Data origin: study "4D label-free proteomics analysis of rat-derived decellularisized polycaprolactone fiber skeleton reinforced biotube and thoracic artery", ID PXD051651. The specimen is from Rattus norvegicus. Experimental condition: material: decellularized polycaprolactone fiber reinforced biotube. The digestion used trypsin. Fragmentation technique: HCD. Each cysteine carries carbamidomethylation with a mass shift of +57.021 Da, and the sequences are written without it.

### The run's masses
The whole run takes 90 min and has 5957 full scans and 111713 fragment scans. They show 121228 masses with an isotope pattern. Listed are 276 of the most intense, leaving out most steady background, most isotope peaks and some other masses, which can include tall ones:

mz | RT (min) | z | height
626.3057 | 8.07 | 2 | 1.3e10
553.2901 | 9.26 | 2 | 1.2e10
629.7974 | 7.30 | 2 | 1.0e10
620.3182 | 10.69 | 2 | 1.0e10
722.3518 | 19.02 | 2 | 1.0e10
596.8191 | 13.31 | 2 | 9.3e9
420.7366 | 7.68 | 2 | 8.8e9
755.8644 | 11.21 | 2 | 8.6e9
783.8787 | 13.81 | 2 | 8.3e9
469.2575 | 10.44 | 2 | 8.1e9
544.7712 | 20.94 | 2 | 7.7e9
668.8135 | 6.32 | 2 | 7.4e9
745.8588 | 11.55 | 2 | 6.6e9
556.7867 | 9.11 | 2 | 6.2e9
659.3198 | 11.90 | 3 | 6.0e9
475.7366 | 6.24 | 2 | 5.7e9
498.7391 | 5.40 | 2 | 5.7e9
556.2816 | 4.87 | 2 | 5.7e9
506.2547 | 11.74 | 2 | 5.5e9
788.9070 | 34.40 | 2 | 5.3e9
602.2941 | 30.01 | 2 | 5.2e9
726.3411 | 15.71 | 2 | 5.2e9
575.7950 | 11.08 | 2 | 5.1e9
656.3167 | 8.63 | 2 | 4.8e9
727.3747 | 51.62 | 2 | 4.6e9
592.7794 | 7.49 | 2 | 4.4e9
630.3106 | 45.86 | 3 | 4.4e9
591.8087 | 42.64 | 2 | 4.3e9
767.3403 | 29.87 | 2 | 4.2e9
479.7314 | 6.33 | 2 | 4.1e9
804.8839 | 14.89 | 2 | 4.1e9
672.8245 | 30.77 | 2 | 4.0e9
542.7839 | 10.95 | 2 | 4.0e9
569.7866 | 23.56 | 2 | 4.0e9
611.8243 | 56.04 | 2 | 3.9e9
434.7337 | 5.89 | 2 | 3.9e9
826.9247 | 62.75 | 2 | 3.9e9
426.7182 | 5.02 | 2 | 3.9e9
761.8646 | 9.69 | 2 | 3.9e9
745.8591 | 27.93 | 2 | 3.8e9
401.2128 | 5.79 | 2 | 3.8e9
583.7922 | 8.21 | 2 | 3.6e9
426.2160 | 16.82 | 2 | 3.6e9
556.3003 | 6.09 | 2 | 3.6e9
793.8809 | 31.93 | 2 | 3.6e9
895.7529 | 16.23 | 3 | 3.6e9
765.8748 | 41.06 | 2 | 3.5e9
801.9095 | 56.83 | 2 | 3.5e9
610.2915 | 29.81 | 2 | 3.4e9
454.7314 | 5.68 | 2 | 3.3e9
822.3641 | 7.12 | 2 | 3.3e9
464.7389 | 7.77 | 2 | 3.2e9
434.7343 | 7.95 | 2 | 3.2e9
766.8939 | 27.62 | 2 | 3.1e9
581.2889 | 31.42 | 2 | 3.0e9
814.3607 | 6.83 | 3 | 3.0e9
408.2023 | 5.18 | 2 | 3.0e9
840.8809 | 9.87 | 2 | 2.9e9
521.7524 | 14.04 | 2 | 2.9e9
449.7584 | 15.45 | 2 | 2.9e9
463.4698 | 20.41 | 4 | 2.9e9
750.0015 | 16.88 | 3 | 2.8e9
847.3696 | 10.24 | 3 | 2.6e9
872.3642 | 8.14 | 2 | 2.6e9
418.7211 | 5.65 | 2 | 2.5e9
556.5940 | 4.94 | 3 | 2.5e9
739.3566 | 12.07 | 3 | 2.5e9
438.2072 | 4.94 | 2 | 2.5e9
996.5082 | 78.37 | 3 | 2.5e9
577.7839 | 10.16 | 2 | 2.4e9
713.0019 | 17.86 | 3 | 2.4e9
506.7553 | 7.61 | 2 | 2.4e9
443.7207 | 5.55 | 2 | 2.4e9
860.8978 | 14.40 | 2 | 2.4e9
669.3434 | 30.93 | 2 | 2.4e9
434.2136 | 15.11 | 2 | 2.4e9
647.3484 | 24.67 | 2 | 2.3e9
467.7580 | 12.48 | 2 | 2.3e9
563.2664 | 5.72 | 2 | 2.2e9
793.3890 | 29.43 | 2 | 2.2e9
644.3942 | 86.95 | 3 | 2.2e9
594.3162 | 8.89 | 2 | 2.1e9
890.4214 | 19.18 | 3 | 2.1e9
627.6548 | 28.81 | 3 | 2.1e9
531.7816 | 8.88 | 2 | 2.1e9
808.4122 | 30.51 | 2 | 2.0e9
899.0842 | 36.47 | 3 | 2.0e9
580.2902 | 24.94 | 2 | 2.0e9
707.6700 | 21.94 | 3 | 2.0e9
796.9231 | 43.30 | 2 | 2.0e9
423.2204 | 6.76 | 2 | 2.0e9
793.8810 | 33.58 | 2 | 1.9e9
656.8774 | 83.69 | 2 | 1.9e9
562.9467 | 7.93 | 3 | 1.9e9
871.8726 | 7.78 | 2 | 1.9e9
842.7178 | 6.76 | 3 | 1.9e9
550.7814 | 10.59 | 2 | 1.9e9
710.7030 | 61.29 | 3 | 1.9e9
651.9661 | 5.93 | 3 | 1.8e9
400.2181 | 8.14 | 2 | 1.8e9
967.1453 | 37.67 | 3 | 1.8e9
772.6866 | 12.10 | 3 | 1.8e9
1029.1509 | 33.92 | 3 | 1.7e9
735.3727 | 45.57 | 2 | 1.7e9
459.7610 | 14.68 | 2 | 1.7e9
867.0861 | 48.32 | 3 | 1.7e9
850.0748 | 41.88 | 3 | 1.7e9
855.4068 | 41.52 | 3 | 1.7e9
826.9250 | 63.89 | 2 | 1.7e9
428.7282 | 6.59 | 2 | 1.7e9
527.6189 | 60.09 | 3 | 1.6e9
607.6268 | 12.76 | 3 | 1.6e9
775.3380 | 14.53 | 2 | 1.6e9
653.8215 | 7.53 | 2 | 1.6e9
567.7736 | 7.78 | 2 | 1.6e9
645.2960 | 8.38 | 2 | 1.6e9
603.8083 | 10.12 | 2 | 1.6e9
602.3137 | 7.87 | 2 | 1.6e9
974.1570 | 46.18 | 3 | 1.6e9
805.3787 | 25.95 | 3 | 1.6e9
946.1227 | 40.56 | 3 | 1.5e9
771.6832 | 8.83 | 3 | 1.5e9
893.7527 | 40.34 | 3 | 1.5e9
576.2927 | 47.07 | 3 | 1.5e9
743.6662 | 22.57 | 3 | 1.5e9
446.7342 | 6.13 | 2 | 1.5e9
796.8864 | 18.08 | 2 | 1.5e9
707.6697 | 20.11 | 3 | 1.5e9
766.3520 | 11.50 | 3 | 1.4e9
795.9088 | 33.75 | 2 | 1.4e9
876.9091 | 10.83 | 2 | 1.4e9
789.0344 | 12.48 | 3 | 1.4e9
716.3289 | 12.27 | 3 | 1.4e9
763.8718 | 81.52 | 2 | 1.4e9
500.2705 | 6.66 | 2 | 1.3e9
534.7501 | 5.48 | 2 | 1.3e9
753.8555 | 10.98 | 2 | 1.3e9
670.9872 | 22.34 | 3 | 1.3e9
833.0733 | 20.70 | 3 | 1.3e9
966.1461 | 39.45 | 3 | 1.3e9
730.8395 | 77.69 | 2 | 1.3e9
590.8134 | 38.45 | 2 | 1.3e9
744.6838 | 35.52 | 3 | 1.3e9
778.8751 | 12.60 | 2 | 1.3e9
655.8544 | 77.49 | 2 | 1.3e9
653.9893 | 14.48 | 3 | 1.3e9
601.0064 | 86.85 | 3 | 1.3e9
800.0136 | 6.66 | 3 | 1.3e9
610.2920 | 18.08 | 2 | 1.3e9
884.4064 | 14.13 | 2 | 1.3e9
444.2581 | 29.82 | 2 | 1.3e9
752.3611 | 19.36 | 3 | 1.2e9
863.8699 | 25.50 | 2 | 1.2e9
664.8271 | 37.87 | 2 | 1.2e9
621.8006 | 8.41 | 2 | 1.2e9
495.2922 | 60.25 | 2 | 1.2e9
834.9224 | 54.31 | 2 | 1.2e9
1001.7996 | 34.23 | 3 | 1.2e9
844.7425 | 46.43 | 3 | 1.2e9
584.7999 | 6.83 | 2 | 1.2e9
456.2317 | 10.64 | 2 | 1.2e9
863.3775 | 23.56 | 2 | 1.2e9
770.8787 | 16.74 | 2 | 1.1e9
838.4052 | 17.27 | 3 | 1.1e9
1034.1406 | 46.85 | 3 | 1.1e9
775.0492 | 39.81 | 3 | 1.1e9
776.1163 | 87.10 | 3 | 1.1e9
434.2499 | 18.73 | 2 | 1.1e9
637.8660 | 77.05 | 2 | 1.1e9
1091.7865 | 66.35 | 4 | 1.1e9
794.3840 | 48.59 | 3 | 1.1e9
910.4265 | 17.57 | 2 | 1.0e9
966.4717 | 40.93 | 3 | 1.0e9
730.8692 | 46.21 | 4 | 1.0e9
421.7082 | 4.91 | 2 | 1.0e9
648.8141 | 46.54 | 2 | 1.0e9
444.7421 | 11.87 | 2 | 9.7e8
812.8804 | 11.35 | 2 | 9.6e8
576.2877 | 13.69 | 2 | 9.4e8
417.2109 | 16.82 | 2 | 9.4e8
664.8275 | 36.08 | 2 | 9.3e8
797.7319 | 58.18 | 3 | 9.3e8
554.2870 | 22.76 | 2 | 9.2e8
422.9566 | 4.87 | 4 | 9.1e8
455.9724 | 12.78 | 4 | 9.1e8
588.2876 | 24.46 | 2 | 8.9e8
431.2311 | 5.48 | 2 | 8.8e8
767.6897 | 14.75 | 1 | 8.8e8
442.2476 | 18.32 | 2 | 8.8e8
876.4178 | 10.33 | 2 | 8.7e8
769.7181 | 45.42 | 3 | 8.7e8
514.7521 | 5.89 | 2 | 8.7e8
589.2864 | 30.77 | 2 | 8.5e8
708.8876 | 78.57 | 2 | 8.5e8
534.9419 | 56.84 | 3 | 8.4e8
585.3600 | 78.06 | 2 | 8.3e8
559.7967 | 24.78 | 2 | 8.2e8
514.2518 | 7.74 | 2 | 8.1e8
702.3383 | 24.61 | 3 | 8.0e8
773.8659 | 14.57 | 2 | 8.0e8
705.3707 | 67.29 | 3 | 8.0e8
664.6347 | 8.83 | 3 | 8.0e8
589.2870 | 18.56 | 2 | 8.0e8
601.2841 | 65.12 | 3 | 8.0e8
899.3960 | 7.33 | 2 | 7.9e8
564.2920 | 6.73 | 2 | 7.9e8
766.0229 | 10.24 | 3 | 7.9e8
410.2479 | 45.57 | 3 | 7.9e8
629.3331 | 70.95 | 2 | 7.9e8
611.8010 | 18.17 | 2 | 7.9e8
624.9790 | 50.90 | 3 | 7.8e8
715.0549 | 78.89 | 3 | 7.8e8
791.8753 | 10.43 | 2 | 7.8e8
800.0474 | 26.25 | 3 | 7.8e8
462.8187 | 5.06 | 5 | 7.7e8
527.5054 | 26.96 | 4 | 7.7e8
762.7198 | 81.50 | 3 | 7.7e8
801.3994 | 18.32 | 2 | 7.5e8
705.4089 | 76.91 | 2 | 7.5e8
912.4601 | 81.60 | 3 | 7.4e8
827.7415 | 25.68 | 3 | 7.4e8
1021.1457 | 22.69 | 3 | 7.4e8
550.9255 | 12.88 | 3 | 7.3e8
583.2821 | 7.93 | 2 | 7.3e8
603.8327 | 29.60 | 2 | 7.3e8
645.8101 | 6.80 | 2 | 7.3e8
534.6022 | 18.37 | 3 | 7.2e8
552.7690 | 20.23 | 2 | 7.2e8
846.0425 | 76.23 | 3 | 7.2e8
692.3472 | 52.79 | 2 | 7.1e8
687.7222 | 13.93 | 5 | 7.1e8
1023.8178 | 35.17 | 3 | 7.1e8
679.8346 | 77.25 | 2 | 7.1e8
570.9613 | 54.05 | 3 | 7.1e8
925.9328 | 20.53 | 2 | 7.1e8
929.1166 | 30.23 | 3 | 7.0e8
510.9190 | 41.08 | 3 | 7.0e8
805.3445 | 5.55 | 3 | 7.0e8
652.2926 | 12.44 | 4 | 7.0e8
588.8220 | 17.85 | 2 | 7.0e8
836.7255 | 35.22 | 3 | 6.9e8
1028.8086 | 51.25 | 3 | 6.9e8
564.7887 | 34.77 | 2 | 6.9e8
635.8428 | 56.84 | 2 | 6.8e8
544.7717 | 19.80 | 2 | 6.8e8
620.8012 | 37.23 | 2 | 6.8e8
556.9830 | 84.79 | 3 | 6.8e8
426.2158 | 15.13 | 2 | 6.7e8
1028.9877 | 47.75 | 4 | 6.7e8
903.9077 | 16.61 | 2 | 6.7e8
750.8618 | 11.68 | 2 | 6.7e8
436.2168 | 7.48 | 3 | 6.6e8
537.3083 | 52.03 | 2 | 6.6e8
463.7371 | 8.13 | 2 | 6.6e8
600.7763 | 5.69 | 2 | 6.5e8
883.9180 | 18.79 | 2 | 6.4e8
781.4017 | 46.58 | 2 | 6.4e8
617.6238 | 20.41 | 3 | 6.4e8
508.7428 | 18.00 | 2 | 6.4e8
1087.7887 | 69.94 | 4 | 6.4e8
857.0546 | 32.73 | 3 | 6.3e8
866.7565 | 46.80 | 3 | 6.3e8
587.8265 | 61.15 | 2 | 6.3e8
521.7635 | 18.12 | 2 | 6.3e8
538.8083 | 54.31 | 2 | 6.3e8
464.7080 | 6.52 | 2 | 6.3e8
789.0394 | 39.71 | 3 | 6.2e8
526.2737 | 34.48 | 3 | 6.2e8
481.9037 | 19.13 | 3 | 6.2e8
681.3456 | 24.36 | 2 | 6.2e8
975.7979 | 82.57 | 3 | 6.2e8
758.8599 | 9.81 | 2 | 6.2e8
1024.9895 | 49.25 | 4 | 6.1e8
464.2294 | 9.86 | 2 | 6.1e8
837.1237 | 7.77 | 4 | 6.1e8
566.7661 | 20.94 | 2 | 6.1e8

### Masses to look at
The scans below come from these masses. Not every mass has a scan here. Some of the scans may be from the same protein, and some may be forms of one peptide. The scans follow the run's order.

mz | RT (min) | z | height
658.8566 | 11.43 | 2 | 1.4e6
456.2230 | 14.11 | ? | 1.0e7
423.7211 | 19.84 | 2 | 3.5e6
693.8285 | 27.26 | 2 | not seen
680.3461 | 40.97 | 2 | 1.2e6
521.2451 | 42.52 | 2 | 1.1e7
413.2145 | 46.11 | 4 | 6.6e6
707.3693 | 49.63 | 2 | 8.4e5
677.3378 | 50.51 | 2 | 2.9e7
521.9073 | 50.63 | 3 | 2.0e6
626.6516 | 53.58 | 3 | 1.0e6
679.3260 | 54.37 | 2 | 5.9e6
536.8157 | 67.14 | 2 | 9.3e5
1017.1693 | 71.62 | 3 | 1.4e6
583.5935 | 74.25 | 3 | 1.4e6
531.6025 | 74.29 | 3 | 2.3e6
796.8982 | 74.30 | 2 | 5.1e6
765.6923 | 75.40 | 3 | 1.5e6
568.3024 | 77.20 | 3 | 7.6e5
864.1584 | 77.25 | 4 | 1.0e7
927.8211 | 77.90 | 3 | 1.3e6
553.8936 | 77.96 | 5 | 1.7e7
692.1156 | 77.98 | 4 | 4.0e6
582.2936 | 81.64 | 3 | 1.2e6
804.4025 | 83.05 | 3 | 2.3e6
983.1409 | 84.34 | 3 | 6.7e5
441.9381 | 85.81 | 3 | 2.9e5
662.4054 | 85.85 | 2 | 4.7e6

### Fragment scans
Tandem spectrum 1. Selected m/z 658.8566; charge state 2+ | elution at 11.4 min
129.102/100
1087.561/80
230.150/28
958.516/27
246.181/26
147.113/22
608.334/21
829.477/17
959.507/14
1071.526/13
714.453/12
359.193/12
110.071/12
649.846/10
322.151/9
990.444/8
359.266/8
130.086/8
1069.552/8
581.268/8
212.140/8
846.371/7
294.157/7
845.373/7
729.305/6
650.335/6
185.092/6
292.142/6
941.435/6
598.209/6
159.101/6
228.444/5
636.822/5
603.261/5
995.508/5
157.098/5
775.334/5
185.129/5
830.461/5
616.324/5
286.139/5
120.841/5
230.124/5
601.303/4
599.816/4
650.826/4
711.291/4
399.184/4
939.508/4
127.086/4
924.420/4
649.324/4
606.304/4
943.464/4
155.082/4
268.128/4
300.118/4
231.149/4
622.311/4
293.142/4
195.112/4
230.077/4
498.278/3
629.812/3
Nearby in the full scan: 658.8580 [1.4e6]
Rank 1: TKEEDNQLIVK
Est. probability: 0.99
Ion assignments:
m/z 129.102: y1-H2O
m/z 130.086: y1-NH3
m/z 147.113: y1
m/z 212.140: b2-H2O
m/z 230.077: int. DN
m/z 230.150: b2
m/z 246.181: y2
m/z 359.193: b3
m/z 359.266: y3
m/z 599.816: y10-NH3^2+
m/z 603.261: b5
m/z 608.334: y10^2+
m/z 649.846: precursor-H2O^2+
m/z 714.453: y6
m/z 829.477: y7
m/z 958.516: y8
m/z 1069.552: y9-H2O
m/z 1071.526: b9
m/z 1087.561: y9

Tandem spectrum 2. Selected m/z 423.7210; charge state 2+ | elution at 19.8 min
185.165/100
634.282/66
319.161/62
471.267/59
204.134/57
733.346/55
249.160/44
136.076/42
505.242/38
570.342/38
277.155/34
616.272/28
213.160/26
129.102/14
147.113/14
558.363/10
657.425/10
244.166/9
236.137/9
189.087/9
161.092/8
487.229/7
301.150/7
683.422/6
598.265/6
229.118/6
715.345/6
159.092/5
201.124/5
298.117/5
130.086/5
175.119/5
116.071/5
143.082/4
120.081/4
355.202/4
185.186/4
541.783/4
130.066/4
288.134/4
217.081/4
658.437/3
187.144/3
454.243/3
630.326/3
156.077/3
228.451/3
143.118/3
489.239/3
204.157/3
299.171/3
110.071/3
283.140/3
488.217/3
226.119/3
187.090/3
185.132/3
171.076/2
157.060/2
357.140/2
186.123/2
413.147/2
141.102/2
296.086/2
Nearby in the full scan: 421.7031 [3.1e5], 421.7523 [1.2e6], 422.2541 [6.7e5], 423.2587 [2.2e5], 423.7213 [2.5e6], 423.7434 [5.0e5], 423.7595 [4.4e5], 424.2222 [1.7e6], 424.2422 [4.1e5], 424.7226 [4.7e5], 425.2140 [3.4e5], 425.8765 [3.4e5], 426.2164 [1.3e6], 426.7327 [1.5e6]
Rank 1: IVEWN(deam)GK
Est. probability: 0.99
Ion assignments:
m/z 129.102: y1-H2O
m/z 130.086: y1-NH3
m/z 147.113: y1
m/z 159.092: imm W
m/z 185.165: a2
m/z 186.123: y2-H2O
m/z 201.124: int. VE-CO
m/z 204.134: y2
m/z 213.160: b2
m/z 229.118: int. VE
m/z 301.150: y3-H2O
m/z 319.161: y3
m/z 487.229: y4-H2O
m/z 488.217: y4-NH3
m/z 505.242: y4
m/z 616.272: y5-H2O
m/z 634.282: y5
m/z 715.345: y6-H2O
m/z 733.346: y6

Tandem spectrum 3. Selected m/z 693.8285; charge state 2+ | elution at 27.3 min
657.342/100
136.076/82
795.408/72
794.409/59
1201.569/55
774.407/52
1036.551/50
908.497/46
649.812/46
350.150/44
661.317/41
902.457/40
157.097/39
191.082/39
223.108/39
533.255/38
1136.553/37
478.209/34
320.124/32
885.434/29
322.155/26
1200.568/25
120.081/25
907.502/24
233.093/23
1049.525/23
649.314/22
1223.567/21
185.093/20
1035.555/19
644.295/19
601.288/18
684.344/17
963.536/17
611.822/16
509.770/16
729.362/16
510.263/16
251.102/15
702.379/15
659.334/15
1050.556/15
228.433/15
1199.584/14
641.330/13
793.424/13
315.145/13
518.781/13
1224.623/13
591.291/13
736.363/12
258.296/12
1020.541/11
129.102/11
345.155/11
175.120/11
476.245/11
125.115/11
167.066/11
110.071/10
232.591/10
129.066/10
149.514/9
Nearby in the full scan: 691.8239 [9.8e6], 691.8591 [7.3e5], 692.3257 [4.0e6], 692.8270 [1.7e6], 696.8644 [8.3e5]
Rank 1: YSSFQIQGEAEK
Est. probability: 0.99
Ion assignments:
m/z 120.081: imm F
m/z 129.102: y1-H2O
m/z 136.076: imm Y
m/z 223.108: a2
m/z 233.093: b2-H2O
m/z 251.102: b2
m/z 320.124: b3-H2O
m/z 322.155: y6-H2O^2+
m/z 533.255: y5
m/z 644.295: y6-NH3
m/z 661.317: y6
m/z 774.407: y7
m/z 885.434: y8-NH3
m/z 902.457: y8
m/z 1049.525: y9
m/z 1136.553: y10

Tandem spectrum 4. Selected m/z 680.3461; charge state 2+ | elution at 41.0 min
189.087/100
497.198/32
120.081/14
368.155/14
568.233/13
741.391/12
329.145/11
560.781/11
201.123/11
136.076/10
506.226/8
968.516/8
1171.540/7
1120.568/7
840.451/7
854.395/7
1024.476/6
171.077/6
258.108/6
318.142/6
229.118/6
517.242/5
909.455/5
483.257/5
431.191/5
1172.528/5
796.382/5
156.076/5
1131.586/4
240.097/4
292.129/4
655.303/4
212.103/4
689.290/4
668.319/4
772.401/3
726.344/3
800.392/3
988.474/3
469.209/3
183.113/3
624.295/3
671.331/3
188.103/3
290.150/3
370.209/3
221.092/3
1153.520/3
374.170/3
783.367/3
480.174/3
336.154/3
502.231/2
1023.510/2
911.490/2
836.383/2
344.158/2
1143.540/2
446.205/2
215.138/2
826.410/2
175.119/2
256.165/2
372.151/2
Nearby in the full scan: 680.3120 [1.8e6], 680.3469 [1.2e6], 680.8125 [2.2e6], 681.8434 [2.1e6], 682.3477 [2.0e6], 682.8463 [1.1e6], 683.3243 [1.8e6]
Rank 1: EVYGAVGSQVTLH
Est. probability: 0.99
Ion assignments:
m/z 136.076: imm Y
m/z 156.076: y1
m/z 201.123: a2
m/z 229.118: b2
m/z 370.209: y3
m/z 374.170: b3-H2O
m/z 431.191: b4-H2O
m/z 502.231: b5-H2O
m/z 741.391: y7
m/z 840.451: y8
m/z 911.490: y9
m/z 968.516: y10
m/z 1131.586: y11

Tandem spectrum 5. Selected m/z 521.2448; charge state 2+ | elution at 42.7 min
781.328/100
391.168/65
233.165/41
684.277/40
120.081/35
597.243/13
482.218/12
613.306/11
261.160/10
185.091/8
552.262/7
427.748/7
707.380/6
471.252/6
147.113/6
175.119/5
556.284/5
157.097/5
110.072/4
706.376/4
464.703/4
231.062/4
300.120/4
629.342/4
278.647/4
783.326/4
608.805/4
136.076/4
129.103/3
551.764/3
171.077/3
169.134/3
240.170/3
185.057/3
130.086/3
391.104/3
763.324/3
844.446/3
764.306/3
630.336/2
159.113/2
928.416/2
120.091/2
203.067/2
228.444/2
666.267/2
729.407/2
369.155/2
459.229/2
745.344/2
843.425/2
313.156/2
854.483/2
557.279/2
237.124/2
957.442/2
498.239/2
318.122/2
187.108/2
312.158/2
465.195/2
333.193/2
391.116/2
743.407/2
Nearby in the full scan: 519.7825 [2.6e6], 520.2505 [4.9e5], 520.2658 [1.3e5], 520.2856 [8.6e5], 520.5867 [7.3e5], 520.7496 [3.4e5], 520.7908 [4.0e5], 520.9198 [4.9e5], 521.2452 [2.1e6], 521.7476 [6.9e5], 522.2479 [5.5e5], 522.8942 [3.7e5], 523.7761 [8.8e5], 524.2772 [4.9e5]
Rank 1: IFPSDFCR
Est. probability: 0.99
Ion assignments:
m/z 120.081: imm F
m/z 157.097: int. PS-CO
m/z 175.119: y1
m/z 185.057: int. SD-H2O
m/z 185.091: int. PS
m/z 203.067: int. SD
m/z 233.165: a2
m/z 261.160: b2
m/z 300.120: int. PSD
m/z 318.122: y2-NH3
m/z 391.168: y6^2+
m/z 464.703: y7^2+
m/z 465.195: y3-NH3
m/z 482.218: y3
m/z 597.243: y4
m/z 666.267: y5-H2O
m/z 684.277: y5
m/z 763.324: y6-H2O
m/z 764.306: y6-NH3
m/z 781.328: y6

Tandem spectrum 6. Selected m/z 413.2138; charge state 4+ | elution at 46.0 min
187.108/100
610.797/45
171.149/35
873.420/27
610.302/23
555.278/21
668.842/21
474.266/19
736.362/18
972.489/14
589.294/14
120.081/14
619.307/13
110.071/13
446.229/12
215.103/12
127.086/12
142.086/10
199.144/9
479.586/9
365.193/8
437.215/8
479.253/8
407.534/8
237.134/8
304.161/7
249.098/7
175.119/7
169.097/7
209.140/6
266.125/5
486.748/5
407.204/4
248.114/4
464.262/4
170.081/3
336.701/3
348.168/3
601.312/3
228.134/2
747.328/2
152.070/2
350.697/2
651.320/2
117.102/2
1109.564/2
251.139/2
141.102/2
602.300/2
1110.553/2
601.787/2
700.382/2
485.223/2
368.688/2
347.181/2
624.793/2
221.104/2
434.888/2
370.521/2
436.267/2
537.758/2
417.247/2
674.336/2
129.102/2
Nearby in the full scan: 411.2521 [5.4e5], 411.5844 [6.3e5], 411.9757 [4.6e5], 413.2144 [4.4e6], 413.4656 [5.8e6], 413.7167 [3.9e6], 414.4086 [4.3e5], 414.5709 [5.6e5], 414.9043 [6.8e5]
Rank 1: DVVVQHVHFDGLER
Est. probability: 0.99
Ion assignments:
m/z 110.071: imm H
m/z 120.081: imm F
m/z 171.149: int. VV-CO
m/z 175.119: y1
m/z 187.108: a2
m/z 199.144: int. VV
m/z 209.140: int. HV-CO
m/z 215.103: b2
m/z 228.134: int. VQ
m/z 237.134: int. HV
m/z 266.125: int. QH
m/z 304.161: y2
m/z 365.193: int. VQH
m/z 368.688: y6^2+
m/z 370.521: y9^3+
m/z 417.247: y3
m/z 437.215: y7^2+
m/z 446.229: y11^3+
m/z 464.262: int. VVQH
m/z 474.266: y4
m/z 479.253: y12^3+
m/z 479.586: y12^3+ M+1
m/z 486.748: y8^2+
m/z 555.278: y9^2+
m/z 589.294: y5
m/z 610.302: y10-H2O^2+
m/z 610.797: y10-NH3^2+
m/z 619.307: y10^2+
m/z 668.842: y11^2+
m/z 736.362: y6
m/z 873.420: y7
m/z 972.489: y8

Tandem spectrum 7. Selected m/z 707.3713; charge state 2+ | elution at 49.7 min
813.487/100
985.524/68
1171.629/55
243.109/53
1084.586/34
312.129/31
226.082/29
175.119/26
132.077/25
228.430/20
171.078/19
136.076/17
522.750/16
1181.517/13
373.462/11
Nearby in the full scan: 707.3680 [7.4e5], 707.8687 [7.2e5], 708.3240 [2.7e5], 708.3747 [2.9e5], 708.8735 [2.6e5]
Rank 1: NQSVGDPTVDLIR
Est. probability: 0.90
Ion assignments:
m/z 175.119: y1
m/z 226.082: b2-NH3
m/z 243.109: b2
m/z 312.129: b3-H2O
m/z 813.487: y7
m/z 985.524: y9
m/z 1084.586: y10
m/z 1171.629: y11

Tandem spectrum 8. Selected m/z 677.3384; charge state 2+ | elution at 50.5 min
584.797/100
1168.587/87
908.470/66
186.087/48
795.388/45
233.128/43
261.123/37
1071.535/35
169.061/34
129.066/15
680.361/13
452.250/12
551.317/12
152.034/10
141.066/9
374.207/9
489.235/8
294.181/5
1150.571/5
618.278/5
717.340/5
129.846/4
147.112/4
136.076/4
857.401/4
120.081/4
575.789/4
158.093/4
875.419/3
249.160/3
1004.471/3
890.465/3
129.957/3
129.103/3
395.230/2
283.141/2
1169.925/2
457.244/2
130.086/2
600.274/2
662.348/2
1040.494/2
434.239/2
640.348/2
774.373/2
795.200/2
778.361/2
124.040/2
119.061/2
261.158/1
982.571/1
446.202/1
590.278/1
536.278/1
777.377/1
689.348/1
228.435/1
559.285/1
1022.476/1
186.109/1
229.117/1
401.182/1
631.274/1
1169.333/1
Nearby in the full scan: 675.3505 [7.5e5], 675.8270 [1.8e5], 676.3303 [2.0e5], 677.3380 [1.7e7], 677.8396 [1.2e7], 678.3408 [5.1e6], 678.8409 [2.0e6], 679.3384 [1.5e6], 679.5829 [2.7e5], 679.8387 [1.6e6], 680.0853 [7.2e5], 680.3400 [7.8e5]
Rank 1: GQPYIDEVGTFK
Est. probability: 0.99
Ion assignments:
m/z 120.081: imm F
m/z 129.103: y1-H2O
m/z 130.086: y1-NH3
m/z 136.076: imm Y
m/z 147.112: y1
m/z 158.093: a2
m/z 169.061: b2-NH3
m/z 186.087: b2
m/z 229.117: int. ID
m/z 233.128: int. PY-CO
m/z 261.123: int. PY
m/z 283.141: b3
m/z 294.181: y2
m/z 374.207: int. PYI
m/z 395.230: y3
m/z 434.239: y4-H2O
m/z 446.202: b4
m/z 452.250: y4
m/z 489.235: int. PYID
m/z 551.317: y5
m/z 559.285: b5
m/z 575.789: y10-H2O^2+
m/z 584.797: y10^2+
m/z 618.278: int. PYIDE
m/z 662.348: y6-H2O
m/z 680.361: y6
m/z 717.340: int. PYIDEV
m/z 777.377: y7-H2O
m/z 778.361: y7-NH3
m/z 795.388: y7
m/z 890.465: y8-H2O
m/z 908.470: y8
m/z 1071.535: y9
m/z 1150.571: y10-H2O
m/z 1168.587: y10

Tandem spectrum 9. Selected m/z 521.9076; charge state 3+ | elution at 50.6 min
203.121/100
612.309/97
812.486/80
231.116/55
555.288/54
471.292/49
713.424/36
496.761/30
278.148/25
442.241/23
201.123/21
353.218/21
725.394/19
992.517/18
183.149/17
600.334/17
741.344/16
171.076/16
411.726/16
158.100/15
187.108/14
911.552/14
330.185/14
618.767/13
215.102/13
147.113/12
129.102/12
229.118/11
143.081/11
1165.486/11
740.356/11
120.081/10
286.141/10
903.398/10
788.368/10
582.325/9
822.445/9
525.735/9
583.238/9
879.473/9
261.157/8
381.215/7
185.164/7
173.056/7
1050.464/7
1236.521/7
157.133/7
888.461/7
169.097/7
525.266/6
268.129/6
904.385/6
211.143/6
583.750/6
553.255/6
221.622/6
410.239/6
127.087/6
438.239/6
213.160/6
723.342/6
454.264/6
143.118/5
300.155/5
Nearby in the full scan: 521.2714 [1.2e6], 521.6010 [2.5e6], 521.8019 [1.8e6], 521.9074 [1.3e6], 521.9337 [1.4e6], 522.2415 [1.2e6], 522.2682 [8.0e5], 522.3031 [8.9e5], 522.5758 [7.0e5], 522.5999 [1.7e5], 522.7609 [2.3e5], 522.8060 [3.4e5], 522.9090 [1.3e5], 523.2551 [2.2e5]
Rank 1: VDLADFDGNHDFAK
Est. probability: 0.90
Ion assignments:
m/z 120.081: imm F
m/z 129.102: y1-H2O
m/z 147.113: y1
m/z 187.108: a2
m/z 201.123: y2-NH3
m/z 215.102: b2
m/z 300.155: y5-H2O^2+
m/z 381.215: b4-H2O
m/z 525.735: y9^2+
m/z 618.767: y11^2+
m/z 788.368: y7
m/z 903.398: y8
m/z 1050.464: y9
m/z 1165.486: y10
m/z 1236.521: y11
Probable co-eluting peptide: MVVLEPLNK (2+), giving b2 231.116, y2 261.157, b3 330.185, y4 471.292, y5 600.334, y7 812.486, y8 911.552

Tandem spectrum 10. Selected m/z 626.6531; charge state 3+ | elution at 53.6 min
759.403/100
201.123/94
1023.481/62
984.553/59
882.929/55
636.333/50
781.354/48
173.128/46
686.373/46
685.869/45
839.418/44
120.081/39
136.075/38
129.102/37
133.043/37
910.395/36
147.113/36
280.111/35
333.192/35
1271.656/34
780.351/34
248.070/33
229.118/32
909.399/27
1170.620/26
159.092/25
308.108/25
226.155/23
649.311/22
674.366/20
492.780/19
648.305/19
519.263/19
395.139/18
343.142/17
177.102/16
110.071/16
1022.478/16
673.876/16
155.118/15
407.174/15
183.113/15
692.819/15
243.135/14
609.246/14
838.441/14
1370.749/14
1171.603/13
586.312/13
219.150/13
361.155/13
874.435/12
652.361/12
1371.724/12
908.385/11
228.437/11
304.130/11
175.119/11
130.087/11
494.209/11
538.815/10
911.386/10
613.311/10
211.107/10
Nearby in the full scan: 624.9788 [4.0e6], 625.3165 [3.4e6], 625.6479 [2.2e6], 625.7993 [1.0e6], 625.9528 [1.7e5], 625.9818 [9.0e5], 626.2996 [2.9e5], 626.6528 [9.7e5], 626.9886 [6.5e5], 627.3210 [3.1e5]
Rank 1: LSCFVTGEPKPETVWK
Est. probability: 0.99
Ion assignments:
m/z 120.081: imm F
m/z 129.102: y1-H2O
m/z 130.087: y1-NH3
m/z 133.043: imm C(cam)
m/z 147.113: y1
m/z 159.092: imm W
m/z 173.128: a2
m/z 183.113: b2-H2O
m/z 201.123: b2
m/z 226.155: int. PK
m/z 248.070: int. SC
m/z 280.111: int. CF-CO
m/z 308.108: int. CF
m/z 333.192: y2
m/z 343.142: b3-H2O
m/z 361.155: b3
m/z 395.139: int. SCF
m/z 407.174: int. CFV
m/z 492.780: y8^2+
m/z 494.209: int. SCFV
m/z 636.333: y11^2+
m/z 685.869: y12^2+
m/z 686.373: y12^2+ M+1
m/z 759.403: y6
m/z 839.418: y14^2+
m/z 874.435: y15-NH3^2+
m/z 882.929: y15^2+
m/z 984.553: y8
m/z 1170.620: y10
m/z 1271.656: y11
m/z 1370.749: y12

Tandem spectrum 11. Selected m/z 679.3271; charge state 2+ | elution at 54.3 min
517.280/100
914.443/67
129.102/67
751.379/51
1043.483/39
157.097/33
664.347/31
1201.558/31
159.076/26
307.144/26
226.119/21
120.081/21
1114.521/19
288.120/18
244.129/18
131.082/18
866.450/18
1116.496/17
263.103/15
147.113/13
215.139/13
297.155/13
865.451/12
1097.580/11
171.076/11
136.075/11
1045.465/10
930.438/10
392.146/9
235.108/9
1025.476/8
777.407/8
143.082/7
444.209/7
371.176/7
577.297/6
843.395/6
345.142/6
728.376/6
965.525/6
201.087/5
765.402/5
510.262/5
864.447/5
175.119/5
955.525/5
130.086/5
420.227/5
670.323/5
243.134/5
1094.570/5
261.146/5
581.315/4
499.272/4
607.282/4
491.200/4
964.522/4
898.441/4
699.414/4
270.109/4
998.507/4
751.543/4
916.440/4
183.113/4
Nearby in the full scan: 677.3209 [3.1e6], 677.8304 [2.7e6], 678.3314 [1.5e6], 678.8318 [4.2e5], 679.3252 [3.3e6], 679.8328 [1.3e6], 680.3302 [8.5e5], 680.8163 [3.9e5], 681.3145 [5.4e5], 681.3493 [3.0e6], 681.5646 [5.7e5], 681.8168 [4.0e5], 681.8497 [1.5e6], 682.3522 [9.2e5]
Rank 1: GVSAEYSFPLCK
Est. probability: 0.99
Ion assignments:
m/z 120.081: imm F
m/z 129.102: a2
m/z 130.086: y1-NH3
m/z 131.082: int. SA-CO
m/z 136.075: imm Y
m/z 147.113: y1
m/z 157.097: b2
m/z 159.076: int. SA
m/z 201.087: int. AE
m/z 226.119: b3-H2O
m/z 235.108: int. SF
m/z 244.129: b3
m/z 270.109: int. SAE-H2O
m/z 288.120: int. SAE
m/z 297.155: b4-H2O
m/z 307.144: y2
m/z 371.176: int. PLC
m/z 420.227: y3
m/z 444.209: b5
m/z 499.272: y4-H2O
m/z 517.280: y4
m/z 664.347: y5
m/z 670.323: precursor-H2O^2+
m/z 751.379: y6
m/z 914.443: y7
m/z 1025.476: y8-H2O
m/z 1043.483: y8
m/z 1114.521: y9
m/z 1201.558: y10

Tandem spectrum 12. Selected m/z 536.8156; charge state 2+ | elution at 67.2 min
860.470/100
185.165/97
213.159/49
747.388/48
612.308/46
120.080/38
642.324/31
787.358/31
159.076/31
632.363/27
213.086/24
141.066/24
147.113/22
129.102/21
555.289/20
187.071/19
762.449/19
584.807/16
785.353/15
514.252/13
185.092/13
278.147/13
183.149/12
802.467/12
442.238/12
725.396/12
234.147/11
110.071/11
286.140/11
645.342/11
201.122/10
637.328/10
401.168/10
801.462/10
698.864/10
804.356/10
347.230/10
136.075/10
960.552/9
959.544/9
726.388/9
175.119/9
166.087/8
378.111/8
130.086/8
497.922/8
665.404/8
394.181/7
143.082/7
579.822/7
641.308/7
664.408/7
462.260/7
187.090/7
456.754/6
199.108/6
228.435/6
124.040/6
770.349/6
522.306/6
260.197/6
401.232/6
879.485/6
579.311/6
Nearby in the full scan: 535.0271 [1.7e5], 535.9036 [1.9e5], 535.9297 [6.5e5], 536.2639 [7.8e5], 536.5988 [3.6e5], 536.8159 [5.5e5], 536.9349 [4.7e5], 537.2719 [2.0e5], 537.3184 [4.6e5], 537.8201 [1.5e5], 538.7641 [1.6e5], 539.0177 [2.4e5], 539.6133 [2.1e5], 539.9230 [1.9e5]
Rank 1: IVIDGIDISK
Est. probability: 0.99
Ion assignments:
m/z 129.102: y1-H2O
m/z 130.086: y1-NH3
m/z 147.113: y1
m/z 185.165: a2
m/z 213.159: b2
m/z 234.147: y2
m/z 286.140: int. IDG
m/z 347.230: y3
m/z 401.168: int. DGID
m/z 462.260: y4
m/z 632.363: y6
m/z 747.388: y7
m/z 860.470: y8
m/z 959.544: y9
m/z 960.552: y9 M+1

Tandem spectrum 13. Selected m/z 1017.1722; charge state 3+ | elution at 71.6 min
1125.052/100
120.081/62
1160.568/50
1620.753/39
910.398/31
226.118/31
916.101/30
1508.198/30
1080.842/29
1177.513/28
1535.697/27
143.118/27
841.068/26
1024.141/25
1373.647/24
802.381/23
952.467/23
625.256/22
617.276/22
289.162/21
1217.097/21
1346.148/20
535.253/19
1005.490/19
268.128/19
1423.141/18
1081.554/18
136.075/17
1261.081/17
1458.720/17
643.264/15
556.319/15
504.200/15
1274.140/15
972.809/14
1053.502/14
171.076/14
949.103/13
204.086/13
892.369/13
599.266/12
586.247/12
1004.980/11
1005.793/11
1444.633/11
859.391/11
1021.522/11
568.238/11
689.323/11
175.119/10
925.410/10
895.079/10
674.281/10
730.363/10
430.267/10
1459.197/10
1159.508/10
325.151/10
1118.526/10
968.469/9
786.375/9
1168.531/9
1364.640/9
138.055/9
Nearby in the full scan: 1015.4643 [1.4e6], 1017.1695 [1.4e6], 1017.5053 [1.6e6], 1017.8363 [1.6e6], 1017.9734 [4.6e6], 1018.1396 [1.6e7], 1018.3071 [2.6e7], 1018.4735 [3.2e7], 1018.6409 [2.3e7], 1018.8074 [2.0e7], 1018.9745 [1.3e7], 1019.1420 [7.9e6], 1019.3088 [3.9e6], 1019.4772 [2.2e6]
Rank 1: SSEEALIAPPDAVAVDCKDPDDVVPVGQR
Est. probability: 0.90
Ion assignments:
m/z 175.119: y1
m/z 504.200: b5
m/z 556.319: y5
m/z 599.266: b6-H2O
m/z 617.276: b6
m/z 730.363: b7
m/z 1081.554: y10
m/z 1125.052: y21^2+
m/z 1160.568: y22^2+
m/z 1217.097: y23^2+

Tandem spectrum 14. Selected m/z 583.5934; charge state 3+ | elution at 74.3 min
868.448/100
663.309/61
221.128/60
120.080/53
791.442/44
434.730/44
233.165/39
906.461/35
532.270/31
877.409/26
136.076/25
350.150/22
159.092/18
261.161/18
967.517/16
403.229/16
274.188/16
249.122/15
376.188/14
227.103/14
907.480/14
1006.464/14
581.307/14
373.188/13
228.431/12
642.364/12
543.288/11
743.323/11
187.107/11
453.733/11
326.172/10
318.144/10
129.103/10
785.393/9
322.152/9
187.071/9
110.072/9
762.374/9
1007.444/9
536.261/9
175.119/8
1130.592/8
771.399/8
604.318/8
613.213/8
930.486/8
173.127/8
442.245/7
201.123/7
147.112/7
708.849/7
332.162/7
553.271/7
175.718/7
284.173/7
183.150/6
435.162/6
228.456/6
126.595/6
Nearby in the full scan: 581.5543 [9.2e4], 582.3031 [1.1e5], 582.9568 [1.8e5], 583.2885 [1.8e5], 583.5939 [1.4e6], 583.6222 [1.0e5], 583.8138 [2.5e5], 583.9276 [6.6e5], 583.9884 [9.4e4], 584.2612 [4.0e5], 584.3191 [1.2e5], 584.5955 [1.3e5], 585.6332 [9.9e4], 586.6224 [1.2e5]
Rank 1: ADAEENLEDVMEEVR
Est. probability: 0.99
Ion assignments:
m/z 175.119: y1
m/z 187.071: b2
m/z 274.188: y2
m/z 332.162: y5^2+
m/z 373.188: y6-NH3^2+
m/z 403.229: y3
m/z 532.270: y4
m/z 613.213: b6-NH3
m/z 663.309: y5
m/z 743.323: b7
m/z 762.374: y6
m/z 877.409: y7
m/z 1006.464: y8
Probable co-eluting peptide: TFSVWYVPEVTGTHK (3+), giving y1 147.112, b2 249.122, y2 284.173, y5 543.288, y7 771.399, y8 868.448, y9 967.517

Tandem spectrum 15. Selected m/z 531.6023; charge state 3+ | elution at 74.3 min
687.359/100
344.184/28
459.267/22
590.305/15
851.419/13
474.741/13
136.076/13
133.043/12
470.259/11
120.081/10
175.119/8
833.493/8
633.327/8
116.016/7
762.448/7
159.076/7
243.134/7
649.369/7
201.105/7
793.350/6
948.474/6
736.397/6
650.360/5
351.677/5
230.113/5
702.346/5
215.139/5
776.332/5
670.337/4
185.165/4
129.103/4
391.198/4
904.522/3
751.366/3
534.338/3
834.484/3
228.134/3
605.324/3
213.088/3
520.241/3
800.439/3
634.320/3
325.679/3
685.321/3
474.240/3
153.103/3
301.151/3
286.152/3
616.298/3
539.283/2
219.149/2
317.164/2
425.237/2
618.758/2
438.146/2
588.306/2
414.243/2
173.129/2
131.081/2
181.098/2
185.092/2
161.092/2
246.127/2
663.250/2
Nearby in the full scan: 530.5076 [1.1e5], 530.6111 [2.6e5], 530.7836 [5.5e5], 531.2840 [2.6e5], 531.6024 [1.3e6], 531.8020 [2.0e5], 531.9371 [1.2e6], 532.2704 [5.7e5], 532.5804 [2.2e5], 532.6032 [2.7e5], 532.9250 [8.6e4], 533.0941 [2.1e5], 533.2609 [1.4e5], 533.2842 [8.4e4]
Rank 1: LELNYCIPMGVQR
Est. probability: 0.99
Ion assignments:
m/z 133.043: imm C(cam)
m/z 136.076: imm Y
m/z 175.119: y1
m/z 215.139: a2
m/z 228.134: int. LN
m/z 243.134: b2
m/z 286.152: y2-NH3
m/z 344.184: y6^2+
m/z 391.198: int. LNY
m/z 438.146: int. NYC
m/z 459.267: y4
m/z 470.259: b4
m/z 520.241: int. ELNY
m/z 590.305: y5
m/z 605.324: a5
m/z 616.298: b5-NH3
m/z 633.327: b5
m/z 670.337: y6-NH3
m/z 687.359: y6
m/z 776.332: b6-NH3
m/z 793.350: b6
m/z 800.439: y7

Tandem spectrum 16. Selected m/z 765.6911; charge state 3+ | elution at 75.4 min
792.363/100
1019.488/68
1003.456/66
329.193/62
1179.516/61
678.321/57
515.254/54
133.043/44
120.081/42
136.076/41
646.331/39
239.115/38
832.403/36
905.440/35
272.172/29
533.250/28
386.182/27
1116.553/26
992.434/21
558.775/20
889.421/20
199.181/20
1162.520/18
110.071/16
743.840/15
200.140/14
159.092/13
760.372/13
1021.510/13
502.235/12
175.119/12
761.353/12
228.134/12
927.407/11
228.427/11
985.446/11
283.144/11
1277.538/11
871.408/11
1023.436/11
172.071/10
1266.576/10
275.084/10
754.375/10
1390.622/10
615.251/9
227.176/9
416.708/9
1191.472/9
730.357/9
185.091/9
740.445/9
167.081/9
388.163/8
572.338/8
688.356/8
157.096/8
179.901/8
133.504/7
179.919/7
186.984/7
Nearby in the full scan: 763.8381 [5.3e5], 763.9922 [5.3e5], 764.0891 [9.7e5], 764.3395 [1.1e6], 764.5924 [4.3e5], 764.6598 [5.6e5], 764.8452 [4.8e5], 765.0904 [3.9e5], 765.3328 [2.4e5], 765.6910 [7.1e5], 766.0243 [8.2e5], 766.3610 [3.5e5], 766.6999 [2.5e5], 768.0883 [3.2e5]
Rank 1: THFFLN(deam)AGNLCNLNYGEGPR
Est. probability: 0.90
Ion assignments:
m/z 110.071: imm H
m/z 120.081: imm F
m/z 133.043: imm C(cam)
m/z 136.076: imm Y
m/z 172.071: int. GN
m/z 175.119: y1
m/z 200.140: int. NL-CO
m/z 228.134: int. NL
m/z 239.115: b2
m/z 272.172: y2
m/z 329.193: y3
m/z 386.182: b3
m/z 388.163: int. NLC
m/z 416.708: b7^2+
m/z 502.235: b9^2+
m/z 515.254: y5
m/z 533.250: b4
m/z 558.775: b10^2+
m/z 646.331: b5
m/z 678.321: y6
m/z 743.840: b13-NH3^2+
m/z 761.353: b6
m/z 792.363: y7
m/z 832.403: b7
m/z 871.408: b8-H2O
m/z 889.421: b8
m/z 905.440: y8
m/z 985.446: b9-H2O
m/z 1003.456: b9
m/z 1019.488: y9
m/z 1116.553: b10
m/z 1179.516: y10
m/z 1390.622: b12

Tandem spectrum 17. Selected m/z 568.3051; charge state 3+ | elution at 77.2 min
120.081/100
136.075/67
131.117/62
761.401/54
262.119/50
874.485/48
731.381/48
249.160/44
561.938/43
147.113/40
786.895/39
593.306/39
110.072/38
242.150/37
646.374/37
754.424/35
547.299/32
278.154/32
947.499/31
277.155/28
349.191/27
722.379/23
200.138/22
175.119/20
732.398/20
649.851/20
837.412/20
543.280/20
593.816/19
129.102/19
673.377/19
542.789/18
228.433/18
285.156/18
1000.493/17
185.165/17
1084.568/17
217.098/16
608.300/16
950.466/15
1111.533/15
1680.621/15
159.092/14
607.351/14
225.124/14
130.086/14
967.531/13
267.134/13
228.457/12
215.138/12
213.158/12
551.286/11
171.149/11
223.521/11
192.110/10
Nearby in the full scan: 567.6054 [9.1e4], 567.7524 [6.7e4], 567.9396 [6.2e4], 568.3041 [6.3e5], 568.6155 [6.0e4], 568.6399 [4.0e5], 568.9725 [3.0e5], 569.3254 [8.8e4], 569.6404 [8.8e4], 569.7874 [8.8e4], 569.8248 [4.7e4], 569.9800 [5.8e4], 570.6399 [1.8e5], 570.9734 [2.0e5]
Rank 1: LQYLTHADWIIAMK
Est. probability: 0.99
Ion assignments:
m/z 110.072: imm H
m/z 129.102: y1-H2O
m/z 130.086: y1-NH3
m/z 136.075: imm Y
m/z 147.113: y1
m/z 159.092: imm W
m/z 225.124: b2-NH3
m/z 242.150: b2
m/z 278.154: y2
m/z 349.191: y3
m/z 542.789: y9^2+
m/z 593.306: y10^2+
m/z 649.851: y11^2+
m/z 722.379: y12-H2O^2+
m/z 731.381: y12^2+
m/z 786.895: y13-NH3^2+
m/z 947.499: y8
m/z 1084.568: y9
m/z 1111.533: b9-NH3

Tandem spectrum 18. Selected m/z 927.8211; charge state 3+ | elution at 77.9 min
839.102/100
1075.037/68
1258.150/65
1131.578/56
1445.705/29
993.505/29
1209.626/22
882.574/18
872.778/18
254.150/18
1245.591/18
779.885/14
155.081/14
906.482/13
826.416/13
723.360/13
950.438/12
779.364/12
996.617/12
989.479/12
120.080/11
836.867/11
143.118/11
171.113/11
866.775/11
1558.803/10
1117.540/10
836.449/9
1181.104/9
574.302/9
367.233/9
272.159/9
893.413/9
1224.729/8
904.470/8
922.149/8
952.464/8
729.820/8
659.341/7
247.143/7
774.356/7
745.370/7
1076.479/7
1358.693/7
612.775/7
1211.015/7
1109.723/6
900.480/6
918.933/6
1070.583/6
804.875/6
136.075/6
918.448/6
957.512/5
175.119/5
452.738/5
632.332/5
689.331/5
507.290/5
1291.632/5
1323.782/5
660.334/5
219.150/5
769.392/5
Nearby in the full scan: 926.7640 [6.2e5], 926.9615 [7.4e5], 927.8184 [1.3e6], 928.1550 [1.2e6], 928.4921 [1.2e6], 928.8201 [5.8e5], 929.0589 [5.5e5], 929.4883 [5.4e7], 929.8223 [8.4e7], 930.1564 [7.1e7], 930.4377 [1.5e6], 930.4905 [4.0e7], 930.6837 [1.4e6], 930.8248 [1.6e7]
Rank 1: GM(ox)RPNKEEHESFVDINPLTGIILR
Est. probability: 0.90
Ion assignments:
m/z 120.080: imm F
m/z 175.119: y1
m/z 612.775: b10^2+
m/z 729.820: b12^2+
m/z 779.364: b13^2+
m/z 836.867: b14^2+
m/z 882.574: y8
m/z 893.413: b15^2+
m/z 906.482: precursor-CH4SO^3+
m/z 922.149: precursor-NH3^3+
m/z 950.438: b16^2+
m/z 996.617: y9
m/z 1109.723: y10
m/z 1224.729: y11
m/z 1323.782: y12

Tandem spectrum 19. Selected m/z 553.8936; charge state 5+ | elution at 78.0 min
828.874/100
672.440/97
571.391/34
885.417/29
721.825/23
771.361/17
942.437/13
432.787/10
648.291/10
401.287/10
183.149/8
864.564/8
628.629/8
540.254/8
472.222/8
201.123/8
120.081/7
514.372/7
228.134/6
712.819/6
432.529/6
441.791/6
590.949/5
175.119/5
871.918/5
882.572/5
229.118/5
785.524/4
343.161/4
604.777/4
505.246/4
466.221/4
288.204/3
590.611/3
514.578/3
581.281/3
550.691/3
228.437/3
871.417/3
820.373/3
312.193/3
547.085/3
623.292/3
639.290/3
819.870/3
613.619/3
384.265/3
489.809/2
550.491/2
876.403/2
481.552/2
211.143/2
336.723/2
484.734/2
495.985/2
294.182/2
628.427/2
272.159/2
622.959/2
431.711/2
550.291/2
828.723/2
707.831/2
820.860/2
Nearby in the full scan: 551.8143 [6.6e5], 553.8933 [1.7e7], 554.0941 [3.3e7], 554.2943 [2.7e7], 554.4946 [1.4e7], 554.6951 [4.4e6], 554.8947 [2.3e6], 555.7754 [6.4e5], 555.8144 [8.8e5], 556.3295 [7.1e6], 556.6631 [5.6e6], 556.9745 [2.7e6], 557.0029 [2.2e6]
Relative to scan 18, this peptide measures about 16.01 Da lighter. Recurring here: scan 18's y1 and y8. Moved by the same mass, divided by the ion's charge: scan 18's b10^2+ to 604.777, b12^2+ to 721.825, b13^2+ to 771.361, b14^2+ to 828.874, b15^2+ to 885.417.
Rank 1: GMRPNKEEHESFVDINPLTGIILR
Est. probability: 0.99
Ion assignments:
m/z 120.081: imm F
m/z 175.119: y1
m/z 183.149: int. PL-CO
m/z 201.123: int. DI-CO
m/z 211.143: int. PL
m/z 228.134: int. IN
m/z 229.118: int. DI
m/z 272.159: int. LTG
m/z 288.204: y2
m/z 294.182: int. PLT-H2O
m/z 312.193: int. PLT
m/z 336.723: y6^2+
m/z 343.161: int. DIN
m/z 384.265: y3-NH3
m/z 401.287: y3
m/z 432.529: b11^3+
m/z 432.787: y8-H2O^2+
m/z 441.791: y8^2+
m/z 481.552: b12^3+
m/z 489.809: y9-H2O^2+
m/z 514.372: y4
m/z 514.578: b13^3+
m/z 540.254: b9^2+
m/z 550.291: precursor-H2O^5+
m/z 550.491: precursor-NH3^5+
m/z 550.691: precursor-NH3^5+ M+1
m/z 571.391: y5
m/z 590.611: b15^3+
m/z 590.949: b15^3+ M+1
m/z 604.777: b10^2+
m/z 628.629: b16^3+
m/z 639.290: b11-H2O^2+
m/z 648.291: b11^2+
m/z 672.440: y6
m/z 712.819: b12-H2O^2+
m/z 721.825: b12^2+
m/z 771.361: b13^2+
m/z 785.524: y7
m/z 819.870: b14-H2O^2+
m/z 820.373: b14-H2O^2+ M+1
m/z 828.874: b14^2+
m/z 864.564: y8-H2O
m/z 876.403: b15-H2O^2+
m/z 882.572: y8
m/z 885.417: b15^2+
m/z 942.437: b8

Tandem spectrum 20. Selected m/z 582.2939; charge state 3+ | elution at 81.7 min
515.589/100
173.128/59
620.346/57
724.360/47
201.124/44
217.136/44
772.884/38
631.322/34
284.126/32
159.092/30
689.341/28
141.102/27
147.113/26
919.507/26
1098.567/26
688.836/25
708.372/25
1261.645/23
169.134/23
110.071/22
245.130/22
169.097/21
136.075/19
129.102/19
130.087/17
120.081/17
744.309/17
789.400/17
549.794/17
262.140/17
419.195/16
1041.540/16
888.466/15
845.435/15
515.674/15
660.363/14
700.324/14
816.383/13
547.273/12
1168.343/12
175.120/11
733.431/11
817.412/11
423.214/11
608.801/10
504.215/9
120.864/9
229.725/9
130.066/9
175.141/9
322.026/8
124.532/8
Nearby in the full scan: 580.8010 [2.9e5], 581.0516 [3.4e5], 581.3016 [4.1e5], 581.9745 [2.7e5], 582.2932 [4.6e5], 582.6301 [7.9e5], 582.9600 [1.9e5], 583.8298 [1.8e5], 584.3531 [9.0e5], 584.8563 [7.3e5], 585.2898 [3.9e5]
Rank 1: ISPADYGPVHWFLDK
Est. probability: 0.99
Ion assignments:
m/z 110.071: imm H
m/z 120.081: imm F
m/z 129.102: y1-H2O
m/z 130.087: y1-NH3
m/z 136.075: imm Y
m/z 141.102: int. PA-CO
m/z 147.113: y1
m/z 159.092: imm W
m/z 169.097: int. PA
m/z 173.128: a2
m/z 201.124: b2
m/z 262.140: y2
m/z 284.126: int. PAD
m/z 423.214: y6^2+
m/z 515.589: y13^3+
m/z 549.794: y9^2+
m/z 631.322: y10^2+
m/z 688.836: y11^2+
m/z 689.341: y11^2+ M+1
m/z 708.372: y5
m/z 724.360: y12^2+
m/z 772.884: y13^2+
m/z 816.383: y14^2+
m/z 845.435: y6
m/z 1041.540: y8
m/z 1098.567: y9
m/z 1261.645: y10

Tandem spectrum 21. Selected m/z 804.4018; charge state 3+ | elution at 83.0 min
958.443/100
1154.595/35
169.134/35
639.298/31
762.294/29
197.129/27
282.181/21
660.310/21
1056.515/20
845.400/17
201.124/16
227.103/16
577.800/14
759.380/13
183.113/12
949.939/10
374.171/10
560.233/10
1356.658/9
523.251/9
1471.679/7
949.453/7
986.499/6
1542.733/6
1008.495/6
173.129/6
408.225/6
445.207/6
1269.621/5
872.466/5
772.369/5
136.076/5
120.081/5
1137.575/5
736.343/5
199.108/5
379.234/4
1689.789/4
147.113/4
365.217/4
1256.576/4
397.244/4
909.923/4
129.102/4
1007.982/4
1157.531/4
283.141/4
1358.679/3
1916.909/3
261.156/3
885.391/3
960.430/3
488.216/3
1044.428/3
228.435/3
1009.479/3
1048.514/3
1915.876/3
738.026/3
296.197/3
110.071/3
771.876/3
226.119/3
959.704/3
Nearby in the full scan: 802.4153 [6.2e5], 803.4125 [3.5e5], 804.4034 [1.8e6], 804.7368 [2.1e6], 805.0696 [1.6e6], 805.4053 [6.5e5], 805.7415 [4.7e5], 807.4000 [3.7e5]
Rank 1: ISVPVPEFADSDPANIVHDFNK
Est. probability: 0.99
Ion assignments:
m/z 110.071: imm H
m/z 120.081: imm F
m/z 129.102: y1-H2O
m/z 147.113: y1
m/z 169.134: int. VP-CO
m/z 173.129: a2
m/z 183.113: b2-H2O
m/z 197.129: int. VP
m/z 199.108: int. PE-CO
m/z 201.124: b2
m/z 227.103: int. PE
m/z 261.156: y2
m/z 282.181: b3-H2O
m/z 283.141: int. PAN
m/z 296.197: int. VPV
m/z 374.171: int. PEF
m/z 379.234: b4-H2O
m/z 397.244: b4
m/z 408.225: y3
m/z 445.207: int. PEFA
m/z 523.251: y4
m/z 560.233: int. PEFAD
m/z 577.800: y10^2+
m/z 660.310: y5
m/z 736.343: y13^2+
m/z 759.380: y6
m/z 845.400: y15^2+
m/z 872.466: y7
m/z 909.923: y16^2+
m/z 949.453: y17-H2O^2+
m/z 949.939: y17-NH3^2+
m/z 958.443: y17^2+
m/z 986.499: y8
m/z 1007.982: y18^2+
m/z 1056.515: y19^2+
m/z 1137.575: y10-NH3
m/z 1154.595: y10
m/z 1269.621: y11
m/z 1356.658: y12
m/z 1471.679: y13
m/z 1542.733: y14
m/z 1689.789: y15
m/z 1915.876: y17

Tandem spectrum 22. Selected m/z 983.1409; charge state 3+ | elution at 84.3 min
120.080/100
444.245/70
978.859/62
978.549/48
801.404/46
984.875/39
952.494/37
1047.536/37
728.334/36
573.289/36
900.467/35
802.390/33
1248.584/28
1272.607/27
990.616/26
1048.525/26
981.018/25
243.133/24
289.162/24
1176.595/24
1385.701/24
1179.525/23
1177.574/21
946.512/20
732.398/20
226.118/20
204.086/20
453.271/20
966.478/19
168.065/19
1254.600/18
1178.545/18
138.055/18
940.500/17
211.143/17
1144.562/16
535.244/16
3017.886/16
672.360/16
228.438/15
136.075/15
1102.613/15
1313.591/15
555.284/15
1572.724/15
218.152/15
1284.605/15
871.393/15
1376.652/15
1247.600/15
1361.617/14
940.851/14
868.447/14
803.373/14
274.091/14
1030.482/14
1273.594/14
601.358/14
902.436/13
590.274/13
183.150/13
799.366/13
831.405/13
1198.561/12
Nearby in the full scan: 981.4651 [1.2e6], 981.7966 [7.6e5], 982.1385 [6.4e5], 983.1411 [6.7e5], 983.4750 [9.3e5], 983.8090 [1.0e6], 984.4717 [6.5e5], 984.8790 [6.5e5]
Rank 1: LEPLPSSGTDFGALGEEAEFVEVEPEAK
Est. probability: 0.99
Ion assignments:
m/z 120.080: imm F
m/z 218.152: y2
m/z 243.133: b2
m/z 444.245: y4
m/z 453.271: b4
m/z 555.284: y5-H2O
m/z 573.289: y5
m/z 672.360: y6
m/z 801.404: y7
m/z 900.467: y8
m/z 902.436: y17^2+
m/z 1047.536: y9
m/z 1144.562: b11
m/z 1176.595: y10
m/z 1247.600: y11
m/z 1254.600: b13-H2O
m/z 1272.607: b13
m/z 1376.652: y12
m/z 1385.701: b14

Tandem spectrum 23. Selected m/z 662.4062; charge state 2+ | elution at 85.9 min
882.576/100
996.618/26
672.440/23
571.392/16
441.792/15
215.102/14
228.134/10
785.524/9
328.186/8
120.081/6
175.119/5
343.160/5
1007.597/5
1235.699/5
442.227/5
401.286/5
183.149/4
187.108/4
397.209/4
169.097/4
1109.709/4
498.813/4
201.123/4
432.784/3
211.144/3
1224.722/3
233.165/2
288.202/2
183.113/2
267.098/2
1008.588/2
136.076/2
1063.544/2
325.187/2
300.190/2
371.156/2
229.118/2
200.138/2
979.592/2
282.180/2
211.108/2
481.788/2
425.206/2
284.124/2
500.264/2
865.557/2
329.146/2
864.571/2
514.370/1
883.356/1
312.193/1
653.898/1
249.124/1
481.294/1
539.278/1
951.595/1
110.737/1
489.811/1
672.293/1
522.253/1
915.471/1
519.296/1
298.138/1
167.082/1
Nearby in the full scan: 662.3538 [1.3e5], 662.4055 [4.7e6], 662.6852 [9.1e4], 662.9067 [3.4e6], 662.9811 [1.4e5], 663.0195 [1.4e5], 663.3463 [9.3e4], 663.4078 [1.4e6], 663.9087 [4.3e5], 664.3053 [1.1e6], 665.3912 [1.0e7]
Compared with scan 19, the neutral mass is about 1441.63 Da lighter. The peaks in common include that scan's y2, y3, y4, y5, y6, y7, y8 and y8^2+.
Rank 1: VDINPLTGIILR
Est. probability: 0.99
Ion assignments:
m/z 175.119: y1
m/z 183.149: int. PL-CO
m/z 187.108: a2
m/z 200.138: int. IN-CO
m/z 201.123: int. DI-CO
m/z 211.144: int. PL
m/z 215.102: b2
m/z 228.134: int. IN
m/z 229.118: int. DI
m/z 288.202: y2
m/z 300.190: a3
m/z 312.193: int. PLT
m/z 325.187: int. INP
m/z 328.186: b3
m/z 343.160: int. DIN
m/z 401.286: y3
m/z 425.206: b4-NH3
m/z 432.784: y8-H2O^2+
m/z 441.792: y8^2+
m/z 442.227: b4
m/z 489.811: y9-H2O^2+
m/z 498.813: y9^2+
m/z 514.370: y4
m/z 522.253: b5-NH3
m/z 539.278: b5
m/z 571.392: y5
m/z 672.440: y6
m/z 785.524: y7
m/z 864.571: y8-H2O
m/z 865.557: y8-NH3
m/z 882.576: y8
m/z 979.592: y9-NH3
m/z 996.618: y9
m/z 1109.709: y10
m/z 1224.722: y11

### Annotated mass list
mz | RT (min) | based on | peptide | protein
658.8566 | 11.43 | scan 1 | TKEEDNQLIVK | Cd82
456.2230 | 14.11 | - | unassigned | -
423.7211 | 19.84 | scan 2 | IVEWN(deam)GK | Scarb2
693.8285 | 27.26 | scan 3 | YSSFQIQGEAEK | Fcn2
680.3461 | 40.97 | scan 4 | EVYGAVGSQVTLH | Mpz
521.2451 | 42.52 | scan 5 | IFPSDFCR | Scarb2
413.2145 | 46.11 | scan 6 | DVVVQHVHFDGLER | Samm50
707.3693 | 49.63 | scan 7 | NQSVGDPTVDLIR | Scarb2
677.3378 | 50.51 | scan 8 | GQPYIDEVGTFK | Mpz
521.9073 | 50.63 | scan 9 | VDLADFDGNHDFAK | Fcn2
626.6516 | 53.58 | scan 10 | LSCFVTGEPKPETVWK | Obscn
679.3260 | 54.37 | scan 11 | GVSAEYSFPLCK | Samm50
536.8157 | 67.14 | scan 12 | IVIDGIDISK | Abcc9
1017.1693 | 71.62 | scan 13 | SSEEALIAPPDAVAVDCKDPDDVVPVGQR | Itm2b
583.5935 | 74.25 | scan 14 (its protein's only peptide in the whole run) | ADAEENLEDVMEEVR | Lmbrd2 (rests on one peptide)
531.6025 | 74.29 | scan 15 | LELNYCIPMGVQR | Samm50
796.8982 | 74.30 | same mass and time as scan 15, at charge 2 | LELNYCIPMGVQR | Samm50
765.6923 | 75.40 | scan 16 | THFFLN(deam)AGNLCNLNYGEGPR | Samm50
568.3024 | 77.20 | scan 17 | LQYLTHADWIIAMK | Abcc9
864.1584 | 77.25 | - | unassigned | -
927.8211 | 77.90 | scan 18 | GM(ox)RPNKEEHESFVDINPLTGIILR | Scarb2
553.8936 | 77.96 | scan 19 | GMRPNKEEHESFVDINPLTGIILR | Scarb2
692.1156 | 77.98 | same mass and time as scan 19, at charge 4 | GMRPNKEEHESFVDINPLTGIILR | Scarb2
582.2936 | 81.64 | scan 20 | ISPADYGPVHWFLDK | Obscn
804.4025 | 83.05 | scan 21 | ISVPVPEFADSDPANIVHDFNK | Itm2b
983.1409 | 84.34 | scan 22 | LEPLPSSGTDFGALGEEAEFVEVEPEAK | Samm50
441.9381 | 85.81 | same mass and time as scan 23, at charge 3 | VDINPLTGIILR | Scarb2
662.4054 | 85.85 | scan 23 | VDINPLTGIILR | Scarb2

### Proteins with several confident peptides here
- Scans 2, 5, 7, 18, 19 and 23: 5 peptides of Lysosome membrane protein 2 (Scarb2, P27615). These scans cover residues 122-134, 228-234, 268-275 and 355-378 of its 478 residues.
- Scans 3 and 9: 2 peptides of Ficolin-2 (Fcn2, P57756). These scans cover residues 199-224 of its 319 residues.
- Scans 4 and 8: 2 peptides of Myelin protein P0 (Mpz, P06907). These scans cover residues 37-49 and 85-96 of its 248 residues.
- Scans 6, 11, 15, 16 and 22: 5 peptides of Sorting and assembly machinery component 50 homolog (Samm50, Q6AXV4). These scans cover residues 9-36, 44-57, 210-221, 393-412 and 440-452 of its 469 residues.
- Scans 10 and 20: 2 peptides of Obscurin, cytoskeletal calmodulin and titin-interacting RhoGEF (Obscn, A0A0G2JUP3). These scans cover residues 255-270 and 3393-3407 of its 7408 residues.
- Scans 12 and 17: 2 peptides of ATP-binding cassette sub-family C member 9 (Abcc9, Q63563). These scans cover residues 869-882 and 1366-1375 of its 1545 residues.
- Scans 13 and 21: 2 peptides of Integral membrane protein 2B (Itm2b, Q5XIE8). These scans cover residues 22-50 and 130-151 of its 266 residues.